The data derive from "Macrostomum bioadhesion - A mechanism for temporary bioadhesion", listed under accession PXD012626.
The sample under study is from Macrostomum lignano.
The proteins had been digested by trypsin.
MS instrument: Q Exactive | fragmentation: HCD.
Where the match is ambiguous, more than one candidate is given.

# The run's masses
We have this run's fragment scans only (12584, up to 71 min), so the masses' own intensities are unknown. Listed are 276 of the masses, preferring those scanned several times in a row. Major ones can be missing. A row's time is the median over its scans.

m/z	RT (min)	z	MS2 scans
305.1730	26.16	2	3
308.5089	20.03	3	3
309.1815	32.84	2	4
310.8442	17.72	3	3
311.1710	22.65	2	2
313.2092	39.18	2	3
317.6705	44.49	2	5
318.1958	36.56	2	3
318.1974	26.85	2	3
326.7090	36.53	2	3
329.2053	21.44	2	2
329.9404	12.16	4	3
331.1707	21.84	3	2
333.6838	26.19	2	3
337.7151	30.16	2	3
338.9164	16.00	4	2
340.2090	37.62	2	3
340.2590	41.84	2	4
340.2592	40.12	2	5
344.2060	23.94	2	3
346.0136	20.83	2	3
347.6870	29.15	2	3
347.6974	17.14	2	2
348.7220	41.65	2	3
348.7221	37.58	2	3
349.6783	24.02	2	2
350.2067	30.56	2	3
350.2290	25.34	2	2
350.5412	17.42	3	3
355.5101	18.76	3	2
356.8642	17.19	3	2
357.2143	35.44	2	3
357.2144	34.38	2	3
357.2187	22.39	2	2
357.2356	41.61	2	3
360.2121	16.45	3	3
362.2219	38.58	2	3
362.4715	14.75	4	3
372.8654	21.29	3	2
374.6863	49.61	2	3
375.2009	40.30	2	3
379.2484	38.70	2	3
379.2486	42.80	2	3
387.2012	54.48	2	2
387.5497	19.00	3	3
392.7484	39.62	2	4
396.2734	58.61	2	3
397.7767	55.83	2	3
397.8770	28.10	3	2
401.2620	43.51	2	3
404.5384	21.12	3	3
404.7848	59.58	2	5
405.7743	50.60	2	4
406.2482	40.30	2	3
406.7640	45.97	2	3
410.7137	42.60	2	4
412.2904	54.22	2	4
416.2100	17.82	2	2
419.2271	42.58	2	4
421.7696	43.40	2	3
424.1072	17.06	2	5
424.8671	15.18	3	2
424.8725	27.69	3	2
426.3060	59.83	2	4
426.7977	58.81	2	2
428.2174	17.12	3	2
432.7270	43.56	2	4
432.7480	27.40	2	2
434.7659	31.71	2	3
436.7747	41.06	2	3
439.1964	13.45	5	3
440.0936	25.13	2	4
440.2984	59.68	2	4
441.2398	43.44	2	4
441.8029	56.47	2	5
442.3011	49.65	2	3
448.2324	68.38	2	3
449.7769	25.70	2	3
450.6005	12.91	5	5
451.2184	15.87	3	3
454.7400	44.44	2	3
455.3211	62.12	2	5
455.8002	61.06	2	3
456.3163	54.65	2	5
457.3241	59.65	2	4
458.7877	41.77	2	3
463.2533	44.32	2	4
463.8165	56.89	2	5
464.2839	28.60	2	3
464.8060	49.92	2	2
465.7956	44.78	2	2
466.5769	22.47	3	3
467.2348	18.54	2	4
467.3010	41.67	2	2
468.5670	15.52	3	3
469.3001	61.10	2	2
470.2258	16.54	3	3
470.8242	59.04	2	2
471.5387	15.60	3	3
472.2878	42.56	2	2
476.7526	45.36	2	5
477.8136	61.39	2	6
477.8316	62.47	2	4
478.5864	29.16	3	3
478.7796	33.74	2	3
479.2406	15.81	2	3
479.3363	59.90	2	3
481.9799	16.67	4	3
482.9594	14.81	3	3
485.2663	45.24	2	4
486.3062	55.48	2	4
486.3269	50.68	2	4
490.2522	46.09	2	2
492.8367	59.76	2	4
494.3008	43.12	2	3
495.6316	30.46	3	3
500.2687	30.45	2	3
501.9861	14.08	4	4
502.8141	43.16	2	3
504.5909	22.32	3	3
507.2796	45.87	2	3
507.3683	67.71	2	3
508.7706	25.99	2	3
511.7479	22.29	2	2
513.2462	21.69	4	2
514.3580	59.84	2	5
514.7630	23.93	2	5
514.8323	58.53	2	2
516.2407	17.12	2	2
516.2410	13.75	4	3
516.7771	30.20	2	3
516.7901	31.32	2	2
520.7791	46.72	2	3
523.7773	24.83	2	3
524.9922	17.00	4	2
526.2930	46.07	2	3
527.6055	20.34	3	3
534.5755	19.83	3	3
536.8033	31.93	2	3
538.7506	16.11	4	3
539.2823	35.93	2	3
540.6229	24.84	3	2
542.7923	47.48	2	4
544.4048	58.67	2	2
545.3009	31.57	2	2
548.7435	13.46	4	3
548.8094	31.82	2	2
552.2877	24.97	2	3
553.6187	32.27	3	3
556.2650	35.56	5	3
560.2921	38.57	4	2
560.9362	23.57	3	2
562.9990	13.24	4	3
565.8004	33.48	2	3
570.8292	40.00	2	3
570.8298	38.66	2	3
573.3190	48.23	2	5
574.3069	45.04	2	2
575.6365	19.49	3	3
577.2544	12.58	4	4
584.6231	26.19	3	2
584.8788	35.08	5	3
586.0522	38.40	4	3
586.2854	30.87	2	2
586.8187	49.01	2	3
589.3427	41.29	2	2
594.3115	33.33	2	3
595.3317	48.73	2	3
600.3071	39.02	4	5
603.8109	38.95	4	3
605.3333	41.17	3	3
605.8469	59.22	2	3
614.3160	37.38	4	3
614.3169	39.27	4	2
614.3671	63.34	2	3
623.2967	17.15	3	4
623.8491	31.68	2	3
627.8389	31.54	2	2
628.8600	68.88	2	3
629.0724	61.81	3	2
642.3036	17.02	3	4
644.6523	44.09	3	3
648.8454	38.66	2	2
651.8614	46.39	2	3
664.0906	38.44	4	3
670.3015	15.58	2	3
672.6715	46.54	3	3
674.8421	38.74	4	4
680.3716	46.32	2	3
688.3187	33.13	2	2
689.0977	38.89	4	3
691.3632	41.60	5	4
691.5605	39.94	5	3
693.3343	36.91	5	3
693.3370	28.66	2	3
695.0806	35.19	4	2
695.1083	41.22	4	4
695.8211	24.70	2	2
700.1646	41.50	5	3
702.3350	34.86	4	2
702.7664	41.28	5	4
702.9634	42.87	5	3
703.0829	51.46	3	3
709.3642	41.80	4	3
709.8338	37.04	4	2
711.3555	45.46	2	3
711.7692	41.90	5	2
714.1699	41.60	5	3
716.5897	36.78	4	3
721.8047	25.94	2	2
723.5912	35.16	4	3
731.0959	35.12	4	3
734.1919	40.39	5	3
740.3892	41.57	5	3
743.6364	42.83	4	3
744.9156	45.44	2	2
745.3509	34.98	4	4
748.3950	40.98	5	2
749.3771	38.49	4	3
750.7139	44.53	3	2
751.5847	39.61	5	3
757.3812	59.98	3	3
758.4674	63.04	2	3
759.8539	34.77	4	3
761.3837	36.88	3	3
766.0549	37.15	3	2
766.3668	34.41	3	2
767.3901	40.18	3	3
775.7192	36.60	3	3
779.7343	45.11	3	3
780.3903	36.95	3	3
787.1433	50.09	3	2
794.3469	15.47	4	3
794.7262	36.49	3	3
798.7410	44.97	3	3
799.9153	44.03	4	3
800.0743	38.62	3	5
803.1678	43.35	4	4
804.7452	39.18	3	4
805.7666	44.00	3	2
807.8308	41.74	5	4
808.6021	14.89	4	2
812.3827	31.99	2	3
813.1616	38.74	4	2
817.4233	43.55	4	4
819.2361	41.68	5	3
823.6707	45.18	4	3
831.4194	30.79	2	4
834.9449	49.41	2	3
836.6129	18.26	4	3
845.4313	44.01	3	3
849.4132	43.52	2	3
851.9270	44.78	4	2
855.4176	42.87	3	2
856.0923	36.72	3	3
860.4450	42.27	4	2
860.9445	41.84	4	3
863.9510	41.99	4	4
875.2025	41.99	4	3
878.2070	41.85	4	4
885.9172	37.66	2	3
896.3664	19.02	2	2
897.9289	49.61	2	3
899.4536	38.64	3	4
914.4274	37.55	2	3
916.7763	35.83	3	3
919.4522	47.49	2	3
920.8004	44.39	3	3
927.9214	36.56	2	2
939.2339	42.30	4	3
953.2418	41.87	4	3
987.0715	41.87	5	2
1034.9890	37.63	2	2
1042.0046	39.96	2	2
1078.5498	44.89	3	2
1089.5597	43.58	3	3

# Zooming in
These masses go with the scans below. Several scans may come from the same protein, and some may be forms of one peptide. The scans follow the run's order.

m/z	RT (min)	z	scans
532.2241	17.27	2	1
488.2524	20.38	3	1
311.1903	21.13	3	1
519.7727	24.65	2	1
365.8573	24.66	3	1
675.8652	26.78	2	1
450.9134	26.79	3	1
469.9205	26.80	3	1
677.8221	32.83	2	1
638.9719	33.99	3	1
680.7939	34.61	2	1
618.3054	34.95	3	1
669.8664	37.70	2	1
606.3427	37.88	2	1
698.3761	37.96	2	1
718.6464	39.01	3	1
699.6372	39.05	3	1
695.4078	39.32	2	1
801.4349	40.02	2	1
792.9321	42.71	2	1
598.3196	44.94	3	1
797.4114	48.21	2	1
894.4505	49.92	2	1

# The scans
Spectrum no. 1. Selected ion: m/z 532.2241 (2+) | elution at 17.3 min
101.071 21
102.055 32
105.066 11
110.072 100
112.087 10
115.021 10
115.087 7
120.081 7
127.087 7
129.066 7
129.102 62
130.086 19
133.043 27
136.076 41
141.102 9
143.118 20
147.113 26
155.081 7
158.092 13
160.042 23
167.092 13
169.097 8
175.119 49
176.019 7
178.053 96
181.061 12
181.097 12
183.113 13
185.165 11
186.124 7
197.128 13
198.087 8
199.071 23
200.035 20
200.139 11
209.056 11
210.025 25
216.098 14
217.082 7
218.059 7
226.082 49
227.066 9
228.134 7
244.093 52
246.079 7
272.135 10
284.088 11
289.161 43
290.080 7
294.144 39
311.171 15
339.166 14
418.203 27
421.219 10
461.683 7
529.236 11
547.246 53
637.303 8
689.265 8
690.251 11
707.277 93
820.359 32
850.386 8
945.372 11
Labelled peaks: 175.119 is y1+ +R; 289.161 is y2+ +N; 418.203 is y3+ +E; 547.246 is y4+ +E; 707.277 is y5+ +C[+57.0215]; 820.359 is y6+ +I; 244.093 is b2+ +EN; 158.092 is y1-NH3+; 272.135 is y2-NH3+; 529.236 is y4-H2O+; 689.265 is y5-H2O+; 690.251 is y5-NH3+; 226.082 is b2-H2O+; 227.066 is b2-NH3+; 339.166 is b3-H2O+; 102.055 is a1+; 216.098 is a2+; 112.087 is immonium R-NH3; 133.043 is immonium C(cam)
Possible sequences:
  ENIC[+57.0215]EENR - 90%

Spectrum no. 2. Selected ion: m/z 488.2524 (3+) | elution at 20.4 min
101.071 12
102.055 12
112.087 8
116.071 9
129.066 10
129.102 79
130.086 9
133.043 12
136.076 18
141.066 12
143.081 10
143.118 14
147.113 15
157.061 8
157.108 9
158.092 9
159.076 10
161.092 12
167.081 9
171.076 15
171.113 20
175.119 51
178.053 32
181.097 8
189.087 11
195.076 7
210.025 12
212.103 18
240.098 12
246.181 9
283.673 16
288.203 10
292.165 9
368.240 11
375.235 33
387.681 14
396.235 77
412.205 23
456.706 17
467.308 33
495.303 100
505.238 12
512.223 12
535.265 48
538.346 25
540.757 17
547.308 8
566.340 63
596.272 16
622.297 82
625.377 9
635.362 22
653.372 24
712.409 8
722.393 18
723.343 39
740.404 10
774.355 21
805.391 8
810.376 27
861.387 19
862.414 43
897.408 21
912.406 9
Labelled peaks: 175.119 is y1+ +R; 288.203 is y2+ +L; 375.235 is y3+ +S; 535.265 is y4+ +C[+57.0215]; 622.297 is y5+ +S; 723.343 is y6+ +T; 810.376 is y7+ +S; 897.408 is y8+ +S; 396.235 is b4+; 495.303 is b5+ +V; 566.340 is b6+ +A; 283.673 is b6++; 653.372 is b7+ +S; 740.404 is b8+ +S; 157.108 is y1-H2O+; 158.092 is y1-NH3+; 635.362 is b7-H2O+; 722.393 is b8-H2O+; 368.240 is a4+; 467.308 is a5+; 538.346 is a6+; 625.377 is a7+; 712.409 is a8+; 141.066 is internal-AS-H2O; 143.081 is internal-AA; 143.118 is internal-AV-CO; 159.076 is internal-AS; 161.092 is internal-ST-CO; 171.076 is internal-ST-H2O; 171.113 is internal-AV; 189.087 is internal-ST; 112.087 is immonium R-NH3; 133.043 is immonium C(cam)
Possible sequences:
  RPAAVASSTSC[+57.0215]SLR - 99%

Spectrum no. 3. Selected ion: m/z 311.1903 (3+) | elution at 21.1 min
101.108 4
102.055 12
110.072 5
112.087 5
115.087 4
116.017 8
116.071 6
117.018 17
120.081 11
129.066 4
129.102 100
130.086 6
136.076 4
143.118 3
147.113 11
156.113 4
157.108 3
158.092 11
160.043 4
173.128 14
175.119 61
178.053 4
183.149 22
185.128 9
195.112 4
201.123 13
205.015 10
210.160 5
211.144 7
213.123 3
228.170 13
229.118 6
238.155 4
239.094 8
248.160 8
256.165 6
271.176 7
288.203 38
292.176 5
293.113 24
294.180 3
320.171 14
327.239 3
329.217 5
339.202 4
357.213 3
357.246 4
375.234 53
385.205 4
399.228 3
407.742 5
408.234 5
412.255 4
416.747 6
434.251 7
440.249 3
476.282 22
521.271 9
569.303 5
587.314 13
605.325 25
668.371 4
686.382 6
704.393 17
Labelled peaks: 175.119 is y1+ +R; 288.203 is y2+ +L; 375.234 is y3+ +S; 476.282 is y4+ +T; 605.325 is y5+ +E; 704.393 is y6+ +V; 416.747 is y7++ +K; 228.170 is b2+ +VK; 327.239 is b3+ +V; 157.108 is y1-H2O+; 158.092 is y1-NH3+; 271.176 is y2-NH3+; 587.314 is y5-H2O+; 686.382 is y6-H2O+; 407.742 is y7-H2O++; 408.234 is y7-NH3++; 210.160 is b2-H2O+; 211.144 is b2-NH3+; 173.128 is internal-SL-CO; 201.123 is internal-SL; 229.118 is internal-VE; 339.202 is internal-KVE-H2O; 357.213 is internal-KVE; 101.108 is immonium K; 102.055 is immonium E; 112.087 is immonium R-NH3
Possible sequences:
  VKVETSLR - 99%

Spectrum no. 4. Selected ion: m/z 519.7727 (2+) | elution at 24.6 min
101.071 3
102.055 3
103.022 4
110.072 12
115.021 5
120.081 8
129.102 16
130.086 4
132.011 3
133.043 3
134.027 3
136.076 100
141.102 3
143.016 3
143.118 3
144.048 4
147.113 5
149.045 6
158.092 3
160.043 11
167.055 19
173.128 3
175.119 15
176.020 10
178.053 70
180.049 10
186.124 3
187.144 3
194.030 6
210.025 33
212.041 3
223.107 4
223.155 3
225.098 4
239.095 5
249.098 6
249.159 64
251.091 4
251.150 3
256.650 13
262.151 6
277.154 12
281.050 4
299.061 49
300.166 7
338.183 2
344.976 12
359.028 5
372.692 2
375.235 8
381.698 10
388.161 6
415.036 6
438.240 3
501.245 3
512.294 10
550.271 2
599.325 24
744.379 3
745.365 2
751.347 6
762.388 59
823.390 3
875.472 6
Labelled peaks: 175.119 is y1+ +R; 262.151 is y2+ +S; 375.235 is y3+ +L; 512.294 is y4+ +H; 256.650 is y4++; 599.325 is y5+ +S; 300.166 is y5++; 762.388 is y6+ +Y; 381.698 is y6++; 875.472 is y7+ +I; 438.240 is y7++; 277.154 is b2+ +YI; 158.092 is y1-NH3+; 744.379 is y6-H2O+; 745.365 is y6-NH3+; 372.692 is y6-H2O++; 249.159 is a2+; 223.155 is internal-HL-CO; 225.098 is internal-SH; 251.150 is internal-HL; 338.183 is internal-SHL; 388.161 is internal-YSH; 501.245 is internal-IYSH; 110.072 is immonium H; 136.076 is immonium Y
Possible sequences:
  YIYSHLSR - 99%

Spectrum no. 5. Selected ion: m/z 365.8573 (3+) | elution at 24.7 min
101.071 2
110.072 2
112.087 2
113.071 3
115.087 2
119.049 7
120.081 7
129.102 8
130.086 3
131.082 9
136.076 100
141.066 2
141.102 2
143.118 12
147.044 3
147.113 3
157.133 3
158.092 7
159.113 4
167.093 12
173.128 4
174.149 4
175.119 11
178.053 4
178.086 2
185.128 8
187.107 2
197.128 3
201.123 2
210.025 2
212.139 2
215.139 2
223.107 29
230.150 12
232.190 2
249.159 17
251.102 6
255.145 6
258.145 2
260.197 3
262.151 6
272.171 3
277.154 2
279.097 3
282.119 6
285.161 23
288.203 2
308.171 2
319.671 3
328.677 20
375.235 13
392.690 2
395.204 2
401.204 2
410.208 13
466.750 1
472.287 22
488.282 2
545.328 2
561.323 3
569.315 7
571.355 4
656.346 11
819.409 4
Compared with scan 4, the neutral mass is about 57.02 Da heavier. Shared peaks include that scan's b2+, y1+, y2+ and y3+. Shifted by that mass, divided by the ion's charge: that scan's y4+ to 569.315, y4++ to 285.161, y5+ to 656.346, y5++ to 328.677, y6+ to 819.409.
Labelled peaks: 175.119 is y1+ +R; 262.151 is y2+ +S; 375.235 is y3+ +L; 569.315 is y4+ +H[+57.0215]; 285.161 is y4++; 656.346 is y5+ +S; 328.677 is y5++; 819.409 is y6+ +Y; 410.208 is y6++; 466.750 is y7++ +I; 277.154 is b2+ +YI; 158.092 is y1-NH3+; 319.671 is y5-H2O++; 401.204 is y6-H2O++; 249.159 is a2+; 173.128 is internal-LS-CO; 201.123 is internal-LS; 223.107 is internal-YS-CO; 251.102 is internal-YS; 282.119 is internal-SH[+57.0215]; 308.171 is internal-H[+57.0215]L; 395.204 is internal-SH[+57.0215]L; 110.072 is immonium H; 112.087 is immonium R-NH3; 136.076 is immonium Y
Possible sequences:
  YIYSH[+57.0215]LSR - 90%

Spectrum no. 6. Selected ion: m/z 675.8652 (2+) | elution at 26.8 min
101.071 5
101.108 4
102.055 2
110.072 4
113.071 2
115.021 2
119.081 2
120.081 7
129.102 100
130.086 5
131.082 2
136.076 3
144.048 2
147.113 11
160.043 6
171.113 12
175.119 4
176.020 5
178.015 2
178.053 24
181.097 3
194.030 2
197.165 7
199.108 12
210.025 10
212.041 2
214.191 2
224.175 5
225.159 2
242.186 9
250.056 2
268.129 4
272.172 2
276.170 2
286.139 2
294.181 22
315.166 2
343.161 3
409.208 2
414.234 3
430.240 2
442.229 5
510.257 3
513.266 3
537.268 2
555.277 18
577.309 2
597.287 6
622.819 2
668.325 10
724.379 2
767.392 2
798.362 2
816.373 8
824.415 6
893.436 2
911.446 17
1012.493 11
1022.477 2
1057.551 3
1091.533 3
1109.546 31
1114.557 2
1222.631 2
Labelled peaks: 147.113 is y1+ +K; 294.181 is y2+ +F; 409.208 is y3+ +D; 510.257 is y4+ +T; 597.287 is y5+ +S; 668.325 is y6+ +A; 767.392 is y7+ +V; 824.415 is y8+ +G; 911.446 is y9+ +S; 1012.493 is y10+ +T; 1109.546 is y11+ +P; 555.277 is y11++; 1222.631 is y12+ +L; 242.186 is b2+ +KL; 1057.551 is b11+; 129.102 is y1-H2O+; 130.086 is y1-NH3+; 276.170 is y2-H2O+; 893.436 is y9-H2O+; 1091.533 is y11-H2O+; 224.175 is b2-H2O+; 225.159 is b2-NH3+; 101.108 is a1+; 214.191 is a2+; 171.113 is internal-VA; 181.097 is internal-PT-H2O; 199.108 is internal-PT; 268.129 is internal-PTS-H2O; 286.139 is internal-PTS; 315.166 is internal-SGVA; 343.161 is internal-PTSG; 442.229 is internal-PTSGV; 513.266 is internal-PTSGVA; 120.081 is immonium F
Possible sequences:
  KLPTSGVASTDFK - 99%

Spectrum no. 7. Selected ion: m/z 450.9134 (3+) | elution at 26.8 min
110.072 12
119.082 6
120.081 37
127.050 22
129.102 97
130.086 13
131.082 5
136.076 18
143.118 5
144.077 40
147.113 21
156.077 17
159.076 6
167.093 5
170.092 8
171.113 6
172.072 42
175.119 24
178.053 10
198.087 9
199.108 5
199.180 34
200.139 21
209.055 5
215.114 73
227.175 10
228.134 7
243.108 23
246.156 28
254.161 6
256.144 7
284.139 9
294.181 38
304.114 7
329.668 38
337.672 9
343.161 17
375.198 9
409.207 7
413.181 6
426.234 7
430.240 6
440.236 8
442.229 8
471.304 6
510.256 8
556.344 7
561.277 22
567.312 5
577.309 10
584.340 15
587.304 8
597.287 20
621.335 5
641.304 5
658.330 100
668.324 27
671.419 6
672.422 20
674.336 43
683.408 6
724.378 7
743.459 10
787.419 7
Same neutral mass as scan 6, in a different charge state and at about the same time. The peaks in common include that scan's y1+, y2+, y3+, y4+, y5+ and y6+.
Labelled peaks: 147.113 is y1+ +K; 294.181 is y2+ +F; 409.207 is y3+ +D; 510.256 is y4+ +T; 597.287 is y5+ +S; 668.324 is y6+ +A; 584.340 is b6+; 683.408 is b7+ +V; 129.102 is y1-H2O+; 130.086 is y1-NH3+; 375.198 is y7-H2O++; 567.312 is b6-NH3+; 556.344 is a6+; 120.081 is immonium F
Possible sequences:
  KLPTSGVASTDFK - 99%

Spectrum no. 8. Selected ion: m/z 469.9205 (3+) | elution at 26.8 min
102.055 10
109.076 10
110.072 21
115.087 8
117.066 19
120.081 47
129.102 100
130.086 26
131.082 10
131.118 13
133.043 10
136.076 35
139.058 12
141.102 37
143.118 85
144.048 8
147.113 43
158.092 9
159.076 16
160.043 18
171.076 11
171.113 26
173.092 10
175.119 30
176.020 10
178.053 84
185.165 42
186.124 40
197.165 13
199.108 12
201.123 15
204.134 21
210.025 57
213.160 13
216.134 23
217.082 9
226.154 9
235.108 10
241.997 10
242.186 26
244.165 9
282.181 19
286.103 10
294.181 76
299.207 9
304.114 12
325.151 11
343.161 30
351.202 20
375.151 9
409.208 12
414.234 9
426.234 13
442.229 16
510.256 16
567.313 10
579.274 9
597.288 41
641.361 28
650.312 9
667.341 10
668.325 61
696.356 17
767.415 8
Relative to scan 7, the neutral mass is about 57.02 Da heavier. Shared peaks include scan 7's y1+, y2+, y3+, y4+, y5+ and y6+. Shifted by that mass: that scan's b6+ to 641.361.
Labelled peaks: 147.113 is y1+ +K; 294.181 is y2+ +F; 409.208 is y3+ +D; 510.256 is y4+ +T; 597.288 is y5+ +S; 668.325 is y6+ +A; 186.124 is b1+ +[+57.0215]-K; 299.207 is b2+ +L; 641.361 is b6+; 129.102 is y1-H2O+; 130.086 is y1-NH3+; 579.274 is y5-H2O+; 650.312 is y6-H2O+; 282.181 is b2-NH3+; 141.102 is b2-H2O++; 567.313 is b5-NH3+; 286.103 is internal-STD-H2O; 304.114 is internal-STD; 343.161 is internal-PTSG; 375.151 is internal-ASTD; 442.229 is internal-PTSGV; 120.081 is immonium F
Possible sequences:
  [+57.0215]-KLPTSGVASTDFK - 80%
  K[+57.0215]LPTSGVASTDFK - 10%
The doubt is over which residue is modified.

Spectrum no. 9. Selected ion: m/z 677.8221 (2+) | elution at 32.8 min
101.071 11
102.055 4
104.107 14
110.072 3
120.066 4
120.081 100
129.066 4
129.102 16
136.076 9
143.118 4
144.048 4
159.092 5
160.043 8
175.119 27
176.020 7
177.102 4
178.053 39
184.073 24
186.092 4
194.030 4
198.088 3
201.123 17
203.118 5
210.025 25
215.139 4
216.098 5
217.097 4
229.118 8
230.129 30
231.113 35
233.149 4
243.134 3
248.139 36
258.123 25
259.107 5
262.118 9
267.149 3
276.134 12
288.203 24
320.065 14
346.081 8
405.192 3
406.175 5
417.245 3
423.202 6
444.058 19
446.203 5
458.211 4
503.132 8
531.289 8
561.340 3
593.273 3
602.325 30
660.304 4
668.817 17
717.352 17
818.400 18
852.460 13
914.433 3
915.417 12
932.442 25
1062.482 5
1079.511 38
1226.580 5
Labelled peaks: 175.119 is y1+ +R; 288.203 is y2+ +I; 417.245 is y3+ +E; 531.289 is y4+ +N; 602.325 is y5+ +A; 717.352 is y6+ +D; 818.400 is y7+ +T; 932.442 is y8+ +N; 1079.511 is y9+ +F; 1226.580 is y10+ +F; 276.134 is b2+ +QF; 423.202 is b3+ +F; 914.433 is y8-H2O+; 915.417 is y8-NH3+; 458.211 is y8-NH3++; 1062.482 is y9-NH3+; 258.123 is b2-H2O+; 259.107 is b2-NH3+; 405.192 is b3-H2O+; 406.175 is b3-NH3+; 101.071 is a1+; 248.139 is a2+; 668.817 is precursor-H2O++; 198.088 is internal-NT-H2O; 215.139 is internal-EI-CO; 216.098 is internal-NT; 243.134 is internal-EI; 262.118 is internal-FN; 102.055 is immonium E; 120.081 is immonium F
Possible sequences:
  QFFNTDANEIR - 99%

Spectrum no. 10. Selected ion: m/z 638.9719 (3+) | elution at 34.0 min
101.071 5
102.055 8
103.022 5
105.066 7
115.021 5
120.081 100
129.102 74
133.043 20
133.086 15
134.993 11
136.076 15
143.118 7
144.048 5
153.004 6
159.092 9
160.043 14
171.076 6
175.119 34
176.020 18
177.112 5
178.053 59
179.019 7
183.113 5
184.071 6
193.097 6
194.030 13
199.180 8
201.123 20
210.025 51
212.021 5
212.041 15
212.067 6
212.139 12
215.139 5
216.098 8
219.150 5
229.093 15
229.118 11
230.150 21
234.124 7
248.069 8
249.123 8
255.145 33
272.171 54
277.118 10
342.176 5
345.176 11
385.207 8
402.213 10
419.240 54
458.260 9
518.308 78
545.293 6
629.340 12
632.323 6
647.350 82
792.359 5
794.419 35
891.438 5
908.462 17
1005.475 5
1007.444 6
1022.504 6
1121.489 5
Labelled peaks: 175.119 is y1+ +R; 272.171 is y2+ +P; 419.240 is y3+ +F; 518.308 is y4+ +V; 647.350 is y5+ +E; 794.419 is y6+ +F; 908.462 is y7+ +N; 1022.504 is y8+ +N; 230.150 is b2+ +TK; 345.176 is b3+ +D; 458.260 is b4+ +L; 545.293 is b5+ +S; 632.323 is b6+ +S; 792.359 is b7+ +C[+57.0215]; 1007.444 is b9+ +TN; 1121.489 is b10+ +N; 255.145 is y2-NH3+; 402.213 is y3-NH3+; 629.340 is y5-H2O+; 891.438 is y7-NH3+; 1005.475 is y8-NH3+; 212.139 is b2-H2O+; 183.113 is internal-LS-H2O; 201.123 is internal-LS; 216.098 is internal-TN; 229.093 is internal-NN; 229.118 is internal-DL; 248.069 is internal-SC[+57.0215]; 249.123 is internal-FE-CO; 277.118 is internal-FE; 102.055 is immonium E; 120.081 is immonium F; 133.043 is immonium C(cam)
Possible sequences:
  TKDLSSC[+57.0215]TNNFEVFPR - 99%

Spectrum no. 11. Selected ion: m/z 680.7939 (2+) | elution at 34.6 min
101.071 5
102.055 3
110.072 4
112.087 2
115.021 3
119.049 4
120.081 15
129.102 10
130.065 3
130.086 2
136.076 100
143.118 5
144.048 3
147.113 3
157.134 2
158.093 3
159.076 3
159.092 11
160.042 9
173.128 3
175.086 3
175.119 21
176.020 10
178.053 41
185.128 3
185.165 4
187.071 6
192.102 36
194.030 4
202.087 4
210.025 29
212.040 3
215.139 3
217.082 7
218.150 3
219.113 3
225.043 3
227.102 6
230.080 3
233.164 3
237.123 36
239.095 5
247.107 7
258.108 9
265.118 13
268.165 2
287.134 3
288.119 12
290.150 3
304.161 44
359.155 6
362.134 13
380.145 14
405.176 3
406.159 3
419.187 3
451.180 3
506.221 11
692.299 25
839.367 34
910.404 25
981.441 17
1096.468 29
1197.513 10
Labelled peaks: 175.119 is y1+ +R; 304.161 is y2+ +E; 419.187 is y3+ +D; 506.221 is y4+ +S; 692.299 is y5+ +W; 839.367 is y6+ +F; 910.404 is y7+ +A; 981.441 is y8+ +A; 1096.468 is y9+ +D; 1197.513 is y10+ +T; 265.118 is b2+ +YT; 380.145 is b3+ +D; 451.180 is b4+ +A; 158.093 is y1-NH3+; 287.134 is y2-NH3+; 247.107 is b2-H2O+; 362.134 is b3-H2O+; 237.123 is a2+; 159.076 is internal-DA-CO; 187.071 is internal-DA; 217.082 is internal-TD; 219.113 is internal-AF; 258.108 is internal-DAA; 288.119 is internal-TDA; 290.150 is internal-AAF; 359.155 is internal-TDAA; 405.176 is internal-DAAF; 102.055 is immonium E; 112.087 is immonium R-NH3; 120.081 is immonium F; 136.076 is immonium Y; 159.092 is immonium W
Possible sequences:
  YTDAAFWSDER - 99%

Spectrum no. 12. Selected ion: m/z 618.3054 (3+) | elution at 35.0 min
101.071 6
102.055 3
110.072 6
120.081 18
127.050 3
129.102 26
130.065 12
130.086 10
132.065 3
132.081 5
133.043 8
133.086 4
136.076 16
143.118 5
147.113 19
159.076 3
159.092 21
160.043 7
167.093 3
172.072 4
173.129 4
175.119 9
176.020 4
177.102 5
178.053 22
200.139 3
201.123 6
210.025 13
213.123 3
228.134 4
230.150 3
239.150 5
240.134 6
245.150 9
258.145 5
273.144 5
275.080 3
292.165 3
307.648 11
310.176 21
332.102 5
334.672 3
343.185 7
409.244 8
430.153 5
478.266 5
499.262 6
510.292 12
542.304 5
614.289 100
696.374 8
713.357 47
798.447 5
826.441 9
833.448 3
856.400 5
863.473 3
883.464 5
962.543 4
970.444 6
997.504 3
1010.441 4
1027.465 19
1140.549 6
Labelled peaks: 147.113 is y1+ +K; 310.176 is y2+ +Y; 409.244 is y3+ +V; 510.292 is y4+ +T; 696.374 is y5+ +W; 856.400 is y6+ +C[+57.0215]; 970.444 is y7+ +N; 1027.465 is y8+ +G; 1140.549 is y9+ +L; 499.262 is b4+; 614.289 is b5+ +D; 307.648 is b5++; 713.357 is b6+ +V; 826.441 is b7+ +L; 883.464 is b8+ +G; 997.504 is b9+ +N; 129.102 is y1-H2O+; 130.086 is y1-NH3+; 292.165 is y2-H2O+; 1010.441 is y8-NH3+; 239.150 is b2-NH3+; 120.081 is b2-NH3++; 798.447 is a7+; 172.072 is internal-GN; 173.129 is internal-TV-CO; 201.123 is internal-TV; 275.080 is internal-NC[+57.0215]; 332.102 is internal-GNC[+57.0215]; 102.055 is immonium E; 133.043 is immonium C(cam); 136.076 is immonium Y; 159.092 is immonium W
Possible sequences:
  VRENDVLGNC[+57.0215]WTVYK - 99%

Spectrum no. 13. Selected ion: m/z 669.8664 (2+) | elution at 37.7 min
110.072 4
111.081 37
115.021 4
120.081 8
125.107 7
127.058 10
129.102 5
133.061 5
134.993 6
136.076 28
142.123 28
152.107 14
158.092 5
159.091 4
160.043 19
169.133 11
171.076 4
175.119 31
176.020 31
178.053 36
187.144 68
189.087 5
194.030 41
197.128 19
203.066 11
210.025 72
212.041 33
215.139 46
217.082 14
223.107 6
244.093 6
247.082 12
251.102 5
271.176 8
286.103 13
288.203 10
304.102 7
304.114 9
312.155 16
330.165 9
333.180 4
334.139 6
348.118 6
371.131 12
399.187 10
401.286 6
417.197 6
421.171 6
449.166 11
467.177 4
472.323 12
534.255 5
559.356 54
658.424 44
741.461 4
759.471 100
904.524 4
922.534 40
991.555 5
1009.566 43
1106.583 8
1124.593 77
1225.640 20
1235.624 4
Labelled peaks: 175.119 is y1+ +R; 288.203 is y2+ +L; 401.286 is y3+ +I; 472.323 is y4+ +A; 559.356 is y5+ +S; 658.424 is y6+ +V; 759.471 is y7+ +T; 922.534 is y8+ +Y; 1009.566 is y9+ +S; 1124.593 is y10+ +D; 1225.640 is y11+ +T; 215.139 is b2+ +LT; 330.165 is b3+ +D; 417.197 is b4+ +S; 158.092 is y1-NH3+; 271.176 is y2-NH3+; 741.461 is y7-H2O+; 904.524 is y8-H2O+; 991.555 is y9-H2O+; 1106.583 is y10-H2O+; 197.128 is b2-H2O+; 312.155 is b3-H2O+; 399.187 is b4-H2O+; 187.144 is a2+; 189.087 is internal-TD-CO; 203.066 is internal-DS; 217.082 is internal-TD; 223.107 is internal-SY-CO; 251.102 is internal-SY; 286.103 is internal-TDS-H2O; 304.114 is internal-TDS; 467.177 is internal-TDSY; 136.076 is immonium Y
Possible sequences:
  LTDSYTVSAILR - 99%

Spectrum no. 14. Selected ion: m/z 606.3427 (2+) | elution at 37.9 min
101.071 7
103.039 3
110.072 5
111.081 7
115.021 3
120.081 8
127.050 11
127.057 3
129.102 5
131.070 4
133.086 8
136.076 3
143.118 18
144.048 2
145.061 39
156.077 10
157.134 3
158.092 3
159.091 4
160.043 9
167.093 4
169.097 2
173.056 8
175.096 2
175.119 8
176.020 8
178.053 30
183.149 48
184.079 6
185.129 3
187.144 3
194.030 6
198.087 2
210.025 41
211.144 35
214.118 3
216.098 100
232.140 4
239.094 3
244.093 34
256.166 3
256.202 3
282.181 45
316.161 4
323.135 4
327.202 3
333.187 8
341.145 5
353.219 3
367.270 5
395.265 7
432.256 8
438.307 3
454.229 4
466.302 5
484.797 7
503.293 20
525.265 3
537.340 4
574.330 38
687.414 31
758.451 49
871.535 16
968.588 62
Labelled peaks: 175.119 is y1+ +R; 232.140 is y2+ +G; 333.187 is y3+ +T; 432.256 is y4+ +V; 503.293 is y5+ +A; 574.330 is y6+ +A; 687.414 is y7+ +L; 758.451 is y8+ +A; 871.535 is y9+ +L; 968.588 is y10+ +P; 484.797 is y10++; 173.056 is b1+ +[+57.0215]-D; 244.093 is b2+ +A; 341.145 is b3+ +P; 454.229 is b4+ +L; 525.265 is b5+ +A; 158.092 is y1-NH3+; 316.161 is y3-NH3+; 323.135 is b3-H2O+; 145.061 is a1+; 216.098 is a2+; 157.134 is internal-LA-CO; 169.097 is internal-AP; 183.149 is internal-PL-CO; 185.129 is internal-LA; 211.144 is internal-PL; 256.166 is internal-ALA; 282.181 is internal-APL; 327.202 is internal-ALAA; 353.219 is internal-APLA; 395.265 is internal-PLAL; 466.302 is internal-PLALA; 537.340 is internal-PLALAA
Possible sequences:
  [+57.0215]-DAPLALAAVTGR - 80%
  D[+57.0215]APLALAAVTGR - 10%
The doubt is over which residue is modified.

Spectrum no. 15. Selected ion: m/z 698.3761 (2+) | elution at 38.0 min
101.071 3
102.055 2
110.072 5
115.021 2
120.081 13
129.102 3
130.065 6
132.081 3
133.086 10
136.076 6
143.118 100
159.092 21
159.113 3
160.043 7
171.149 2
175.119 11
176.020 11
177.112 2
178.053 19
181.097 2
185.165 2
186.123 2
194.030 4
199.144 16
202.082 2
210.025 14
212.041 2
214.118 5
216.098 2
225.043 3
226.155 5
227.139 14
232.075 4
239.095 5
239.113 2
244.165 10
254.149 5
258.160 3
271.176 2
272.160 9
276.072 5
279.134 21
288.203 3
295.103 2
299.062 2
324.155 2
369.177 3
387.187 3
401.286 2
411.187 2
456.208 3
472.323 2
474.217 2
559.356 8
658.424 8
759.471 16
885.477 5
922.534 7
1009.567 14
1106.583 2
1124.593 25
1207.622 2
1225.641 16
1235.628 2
Compared with scan 13, the neutral mass is about 57.02 Da heavier. The peaks in common include that scan's y4+, y5+, y6+, y7+, y8+, y9+, y10+ and y11+. Shifted by that mass: scan 13's b2+ to 272.160, b3+ to 387.187, b4+ to 474.217.
Labelled peaks: 175.119 is y1+ +R; 288.203 is y2+ +L; 401.286 is y3+ +I; 472.323 is y4+ +A; 559.356 is y5+ +S; 658.424 is y6+ +V; 759.471 is y7+ +T; 922.534 is y8+ +Y; 1009.567 is y9+ +S; 1124.593 is y10+ +D; 1225.641 is y11+ +T; 272.160 is b2+ +[+57.0215]-LT; 387.187 is b3+ +D; 474.217 is b4+ +S; 271.176 is y2-NH3+; 1106.583 is y10-H2O+; 1207.622 is y11-H2O+; 254.149 is b2-H2O+; 369.177 is b3-H2O+; 456.208 is b4-H2O+; 143.118 is a1+; 244.165 is a2+; 136.076 is immonium Y
Possible sequences:
  [+57.0215]-LTDSYTVSAILR - 80%

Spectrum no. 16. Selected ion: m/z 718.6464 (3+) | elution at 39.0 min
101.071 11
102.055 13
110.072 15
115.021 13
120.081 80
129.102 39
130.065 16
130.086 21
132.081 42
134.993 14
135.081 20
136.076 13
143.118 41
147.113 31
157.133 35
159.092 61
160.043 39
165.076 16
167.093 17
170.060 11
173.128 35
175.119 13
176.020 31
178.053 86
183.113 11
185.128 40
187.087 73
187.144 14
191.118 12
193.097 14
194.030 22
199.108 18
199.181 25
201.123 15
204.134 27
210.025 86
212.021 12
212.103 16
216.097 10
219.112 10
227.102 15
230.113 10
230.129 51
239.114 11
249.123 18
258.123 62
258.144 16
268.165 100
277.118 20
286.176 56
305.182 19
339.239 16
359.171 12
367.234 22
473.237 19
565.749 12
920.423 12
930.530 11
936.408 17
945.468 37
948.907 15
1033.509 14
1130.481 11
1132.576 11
Labelled peaks: 147.113 is y1+ +K; 936.408 is y8+; 1130.481 is y9+ +H[+57.0215]; 565.749 is y9++; 948.907 is y15++; 258.123 is b2+ +AW; 129.102 is y1-H2O+; 130.086 is y1-NH3+; 258.144 is y2-H2O+; 230.129 is a2+; 102.055 is immonium E; 110.072 is immonium H; 120.081 is immonium F; 159.092 is immonium W
Possible sequences:
  AWFEEDVFH[+57.0215]SGNEC[+57.0215]LEK - 40%

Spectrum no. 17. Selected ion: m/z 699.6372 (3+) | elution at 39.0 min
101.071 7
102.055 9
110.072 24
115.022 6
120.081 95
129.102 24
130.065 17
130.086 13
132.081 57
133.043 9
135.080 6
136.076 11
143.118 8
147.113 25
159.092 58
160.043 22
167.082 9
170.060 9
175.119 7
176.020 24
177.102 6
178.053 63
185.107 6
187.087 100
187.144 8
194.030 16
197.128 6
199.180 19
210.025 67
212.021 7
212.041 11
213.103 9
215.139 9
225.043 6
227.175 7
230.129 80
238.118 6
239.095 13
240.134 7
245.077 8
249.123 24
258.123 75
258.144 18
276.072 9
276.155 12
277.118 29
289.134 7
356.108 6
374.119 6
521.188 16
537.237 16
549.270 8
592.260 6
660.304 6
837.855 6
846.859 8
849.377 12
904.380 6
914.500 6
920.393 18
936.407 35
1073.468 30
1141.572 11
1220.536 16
Labelled peaks: 147.113 is y1+ +K; 276.155 is y2+ +E; 549.270 is y4+ +C[+57.0215]L; 849.377 is y7+ +GNE; 936.407 is y8+ +S; 1073.468 is y9+ +H; 537.237 is y9++; 1220.536 is y10+ +F; 660.304 is y11++ +V; 846.859 is y14++ +EED; 920.393 is y15++ +F; 258.123 is b2+ +AW; 129.102 is y1-H2O+; 130.086 is y1-NH3+; 258.144 is y2-H2O+; 837.855 is y14-H2O++; 230.129 is a2+; 245.077 is internal-ED; 249.123 is internal-FE-CO; 277.118 is internal-FE; 356.108 is internal-EED-H2O; 374.119 is internal-EED; 521.188 is internal-FEED; 102.055 is immonium E; 110.072 is immonium H; 120.081 is immonium F; 133.043 is immonium C(cam); 159.092 is immonium W
Possible sequences:
  AWFEEDVFHSGNEC[+57.0215]LEK - 99%

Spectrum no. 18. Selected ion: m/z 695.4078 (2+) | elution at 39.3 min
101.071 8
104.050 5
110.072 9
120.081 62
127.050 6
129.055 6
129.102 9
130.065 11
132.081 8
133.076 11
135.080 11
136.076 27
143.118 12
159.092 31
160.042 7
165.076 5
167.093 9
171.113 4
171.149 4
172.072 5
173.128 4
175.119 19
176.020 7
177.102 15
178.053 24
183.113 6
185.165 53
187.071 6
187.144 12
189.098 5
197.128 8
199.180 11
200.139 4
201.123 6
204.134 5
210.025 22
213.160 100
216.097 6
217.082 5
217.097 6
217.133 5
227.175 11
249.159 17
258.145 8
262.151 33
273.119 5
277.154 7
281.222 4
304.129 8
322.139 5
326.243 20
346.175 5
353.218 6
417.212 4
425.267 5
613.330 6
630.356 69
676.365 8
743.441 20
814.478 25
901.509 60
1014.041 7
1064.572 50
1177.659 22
Labelled peaks: 175.119 is y1+ +R; 630.356 is y6+; 743.441 is y7+ +L; 814.478 is y8+ +A; 901.509 is y9+ +S; 1064.572 is y10+ +Y; 1177.659 is y11+ +L; 213.160 is b2+ +VL; 326.243 is b3+ +L; 613.330 is y6-NH3+; 185.165 is a2+; 173.128 is internal-TV-CO; 183.113 is internal-TV-H2O; 199.180 is internal-LL-CO; 201.123 is internal-TV; 227.175 is internal-LL; 249.159 is internal-LY-CO; 258.145 is internal-TVG; 277.154 is internal-LY; 304.129 is internal-YSA-H2O; 322.139 is internal-YSA; 136.076 is immonium Y
Possible sequences:
  VLLYSALPTVGTR - 99%

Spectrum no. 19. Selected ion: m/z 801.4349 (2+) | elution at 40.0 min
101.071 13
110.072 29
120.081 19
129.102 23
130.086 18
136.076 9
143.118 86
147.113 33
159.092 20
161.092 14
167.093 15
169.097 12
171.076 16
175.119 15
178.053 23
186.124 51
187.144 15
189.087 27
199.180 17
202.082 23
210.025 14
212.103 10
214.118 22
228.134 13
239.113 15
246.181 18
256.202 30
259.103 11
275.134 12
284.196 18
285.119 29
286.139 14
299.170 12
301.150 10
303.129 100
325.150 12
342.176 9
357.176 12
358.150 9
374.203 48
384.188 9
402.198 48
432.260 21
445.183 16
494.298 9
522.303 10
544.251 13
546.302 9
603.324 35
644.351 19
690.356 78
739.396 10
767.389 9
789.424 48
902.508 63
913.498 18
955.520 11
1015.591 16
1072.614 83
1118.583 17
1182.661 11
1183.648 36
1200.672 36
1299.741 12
Labelled peaks: 147.113 is y1+ +K; 246.181 is y2+ +V; 432.260 is y3+ +W; 546.302 is y4+ +N; 603.324 is y5+ +G; 690.356 is y6+ +S; 789.424 is y7+ +V; 902.508 is y8+ +L; 1015.591 is y9+ +L; 1072.614 is y10+ +G; 1200.672 is y11+ +Q; 1299.741 is y12+ +V; 189.087 is b2+ +TS; 303.129 is b3+ +N; 402.198 is b4+ +V; 129.102 is y1-H2O+; 130.086 is y1-NH3+; 1182.661 is y11-H2O+; 1183.648 is y11-NH3+; 171.076 is b2-H2O+; 285.119 is b3-H2O+; 384.188 is b4-H2O+; 161.092 is a2+; 275.134 is a3+; 374.203 is a4+; 186.124 is internal-NV-CO; 202.082 is internal-SN; 214.118 is internal-NV; 228.134 is internal-VQ; 259.103 is internal-SGN; 284.196 is internal-GLL; 299.170 is internal-QGL; 301.150 is internal-SNV; 342.176 is internal-NVQ; 358.150 is internal-GNW; 445.183 is internal-SGNW; 101.071 is immonium Q; 159.092 is immonium W
Possible sequences:
  TSNVQGLLVSGNWVK - 99%

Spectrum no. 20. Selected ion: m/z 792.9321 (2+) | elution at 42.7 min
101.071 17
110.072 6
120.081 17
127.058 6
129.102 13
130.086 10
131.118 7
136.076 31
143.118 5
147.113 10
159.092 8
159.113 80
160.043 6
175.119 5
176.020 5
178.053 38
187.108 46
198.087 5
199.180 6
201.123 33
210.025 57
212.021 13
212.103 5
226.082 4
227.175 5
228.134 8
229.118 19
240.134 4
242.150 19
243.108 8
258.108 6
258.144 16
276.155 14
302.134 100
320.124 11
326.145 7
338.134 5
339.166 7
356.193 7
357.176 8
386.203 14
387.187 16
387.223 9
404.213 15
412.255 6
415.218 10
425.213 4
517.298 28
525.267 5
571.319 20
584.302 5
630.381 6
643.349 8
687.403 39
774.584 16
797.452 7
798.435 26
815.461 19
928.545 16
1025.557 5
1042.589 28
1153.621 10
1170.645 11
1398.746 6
Labelled peaks: 147.113 is y1+ +K; 276.155 is y2+ +E; 404.213 is y3+ +Q; 517.298 is y4+ +L; 630.381 is y5+ +L; 687.403 is y6+ +G; 815.461 is y7+ +Q; 928.545 is y8+ +L; 1042.589 is y9+ +N; 1170.645 is y10+ +Q; 1398.746 is y12+ +DL; 187.108 is b2+ +SV; 302.134 is b3+ +D; 415.218 is b4+ +L; 129.102 is y1-H2O+; 130.086 is y1-NH3+; 258.144 is y2-H2O+; 386.203 is y3-H2O+; 387.187 is y3-NH3+; 797.452 is y7-H2O+; 798.435 is y7-NH3+; 1025.557 is y9-NH3+; 1153.621 is y10-NH3+; 525.267 is b5-H2O+; 159.113 is a2+; 387.223 is a4+; 199.180 is internal-LL-CO; 201.123 is internal-DL-CO; 227.175 is internal-LL; 228.134 is internal-NL; 229.118 is internal-DL; 242.150 is internal-LQ; 243.108 is internal-QN; 258.108 is internal-QE; 356.193 is internal-LQN; 357.176 is internal-DLQ; 412.255 is internal-LQGL; 101.071 is immonium Q
Possible sequences:
  SVDLQNLQGLLQEK - 99%

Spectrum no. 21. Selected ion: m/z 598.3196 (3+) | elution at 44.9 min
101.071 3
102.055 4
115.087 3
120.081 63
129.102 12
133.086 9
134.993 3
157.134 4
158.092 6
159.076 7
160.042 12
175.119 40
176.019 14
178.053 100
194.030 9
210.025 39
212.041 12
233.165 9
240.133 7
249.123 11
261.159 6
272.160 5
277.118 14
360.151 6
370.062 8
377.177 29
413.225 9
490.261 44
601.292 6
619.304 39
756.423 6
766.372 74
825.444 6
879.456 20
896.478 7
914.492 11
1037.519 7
Labelled peaks: 175.119 is y1+ +R; 377.177 is y3+ +SD; 490.261 is y4+ +I; 619.304 is y5+ +E; 766.372 is y6+ +F; 879.456 is y7+ +L; 1037.519 is y9+ +SA; 756.423 is b7+; 914.492 is b9+ +SA; 158.092 is y1-NH3+; 360.151 is y3-NH3+; 601.292 is y5-H2O+; 240.133 is b2-NH3+; 120.081 is b2-H2O++; 825.444 is b8-H2O+; 413.225 is b8-H2O++; 896.478 is b9-H2O+; 101.071 is a1+; 159.076 is internal-AS; 233.165 is internal-LF-CO; 249.123 is internal-FE-CO; 261.159 is internal-LF; 272.160 is internal-SLA; 277.118 is internal-FE; 102.055 is immonium E
Possible sequences:
  QKLDSLASALFEISDR - 90%

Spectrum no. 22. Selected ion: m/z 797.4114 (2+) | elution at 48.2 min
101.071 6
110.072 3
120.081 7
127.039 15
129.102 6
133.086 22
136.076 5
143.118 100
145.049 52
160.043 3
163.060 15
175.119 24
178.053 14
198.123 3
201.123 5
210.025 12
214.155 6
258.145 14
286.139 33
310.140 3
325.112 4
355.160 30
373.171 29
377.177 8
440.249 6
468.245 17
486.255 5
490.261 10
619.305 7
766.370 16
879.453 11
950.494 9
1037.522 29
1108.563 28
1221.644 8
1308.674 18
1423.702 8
Compared with scan 21, the neutral mass is about 199.13 Da lighter. The peaks in common include scan 21's y1+, y3+, y4+, y5+, y6+, y7+ and y9+.
Labelled peaks: 175.119 is y1+ +R; 377.177 is y3+ +SD; 490.261 is y4+ +I; 619.305 is y5+ +E; 766.370 is y6+ +F; 879.453 is y7+ +L; 950.494 is y8+ +A; 1037.522 is y9+ +S; 1108.563 is y10+ +A; 1221.644 is y11+ +L; 1308.674 is y12+ +S; 1423.702 is y13+ +D; 286.139 is b2+ +[+57.0215]-LD; 373.171 is b3+ +S; 486.255 is b4+ +L; 355.160 is b3-H2O+; 468.245 is b4-H2O+; 143.118 is a1+; 258.145 is a2+; 201.123 is internal-SL; 120.081 is immonium F
Possible sequences:
  [+57.0215]-LDSLASALFEISDR - 85%

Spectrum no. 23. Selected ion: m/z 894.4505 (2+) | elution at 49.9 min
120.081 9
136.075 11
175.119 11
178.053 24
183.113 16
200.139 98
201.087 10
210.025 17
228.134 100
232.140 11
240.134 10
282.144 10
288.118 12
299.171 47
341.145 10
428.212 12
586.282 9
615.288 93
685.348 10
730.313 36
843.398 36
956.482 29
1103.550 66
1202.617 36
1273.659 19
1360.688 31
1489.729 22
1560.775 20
Labelled peaks: 175.119 is y1+ +R; 232.140 is y2+ +G; 615.288 is y5+ +GYY; 730.313 is y6+ +D; 843.398 is y7+ +L; 956.482 is y8+ +L; 1103.550 is y9+ +F; 1202.617 is y10+ +V; 1273.659 is y11+ +A; 1360.688 is y12+ +S; 1489.729 is y13+ +E; 1560.775 is y14+ +A; 228.134 is b2+ +NL; 299.171 is b3+ +A; 428.212 is b4+ +E; 586.282 is b6+ +SA; 685.348 is b7+ +V; 282.144 is b3-NH3+; 200.139 is a2+; 201.087 is internal-AE; 288.118 is internal-AES; 120.081 is immonium F; 136.075 is immonium Y
Possible sequences:
  NLAESAVFLLDGYYGR - 99%

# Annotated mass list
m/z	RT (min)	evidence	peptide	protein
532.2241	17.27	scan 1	ENIC[+57.0215]EENR	Vitellogenin domain-containing protein (A0A267GF58)
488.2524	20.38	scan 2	RPAAVASSTSC[+57.0215]SLR	Vitellogenin domain-containing protein (A0A267GF58)
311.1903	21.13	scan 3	VKVETSLR	Vitellogenin domain-containing protein (A0A267GF58)
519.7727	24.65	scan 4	YIYSHLSR	Vitellogenin domain-containing protein (A0A267GF58)
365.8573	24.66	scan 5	YIYSH[+57.0215]LSR	Vitellogenin domain-containing protein (A0A267GF58)
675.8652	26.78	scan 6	KLPTSGVASTDFK	Vitellogenin domain-containing protein (A0A267GF58)
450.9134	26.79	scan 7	KLPTSGVASTDFK	Vitellogenin domain-containing protein (A0A267GF58)
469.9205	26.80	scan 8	[+57.0215]-KLPTSGVASTDFK (site uncertain)	Vitellogenin domain-containing protein (A0A267GF58)
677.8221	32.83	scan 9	QFFNTDANEIR	a variant or close relative of Vitellogenin domain-containing protein (A0A267GF58)
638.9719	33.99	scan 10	TKDLSSC[+57.0215]TNNFEVFPR	Vitellogenin domain-containing protein (A0A267GF58)
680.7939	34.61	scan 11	YTDAAFWSDER	Vitellogenin domain-containing protein (A0A267GF58)
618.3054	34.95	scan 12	VRENDVLGNC[+57.0215]WTVYK	Vitellogenin domain-containing protein (A0A267GF58)
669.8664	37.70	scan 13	LTDSYTVSAILR	Vitellogenin domain-containing protein (A0A267GF58)
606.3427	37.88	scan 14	[+57.0215]-DAPLALAAVTGR (site uncertain)	Vitellogenin domain-containing protein (A0A267GF58)
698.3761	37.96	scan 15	[+57.0215]-LTDSYTVSAILR (uncertain)	Vitellogenin domain-containing protein (A0A267GF58), if the peptide is right
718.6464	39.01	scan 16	AWFEEDVFH[+57.0215]SGNEC[+57.0215]LEK (only a guess)	Vitellogenin domain-containing protein (A0A267GF58), if the peptide is right
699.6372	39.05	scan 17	AWFEEDVFHSGNEC[+57.0215]LEK	Vitellogenin domain-containing protein (A0A267GF58)
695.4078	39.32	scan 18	VLLYSALPTVGTR	Vitellogenin domain-containing protein (A0A267GF58)
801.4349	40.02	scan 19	TSNVQGLLVSGNWVK	Vitellogenin domain-containing protein (A0A267GF58)
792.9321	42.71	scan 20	SVDLQNLQGLLQEK	Vitellogenin domain-containing protein (A0A267GF58)
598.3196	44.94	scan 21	QKLDSLASALFEISDR	Vitellogenin domain-containing protein (A0A267GF58)
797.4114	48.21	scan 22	[+57.0215]-LDSLASALFEISDR	Vitellogenin domain-containing protein (A0A267GF58)
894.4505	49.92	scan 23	NLAESAVFLLDGYYGR	a variant or close relative of Vitellogenin domain-containing protein (A0A267GF58)

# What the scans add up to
- Scans 1, 2, 3, 4, 5, 6, 7, 8, 9, 10, 11, 12, 13, 14, 17, 18, 19, 20, 21, 22 and 23: 18 peptides of Vitellogenin domain-containing protein (BOX15_Mlig024341g3, A0A267GF58) or of its close relatives. Scans 15 and 16 may belong here too.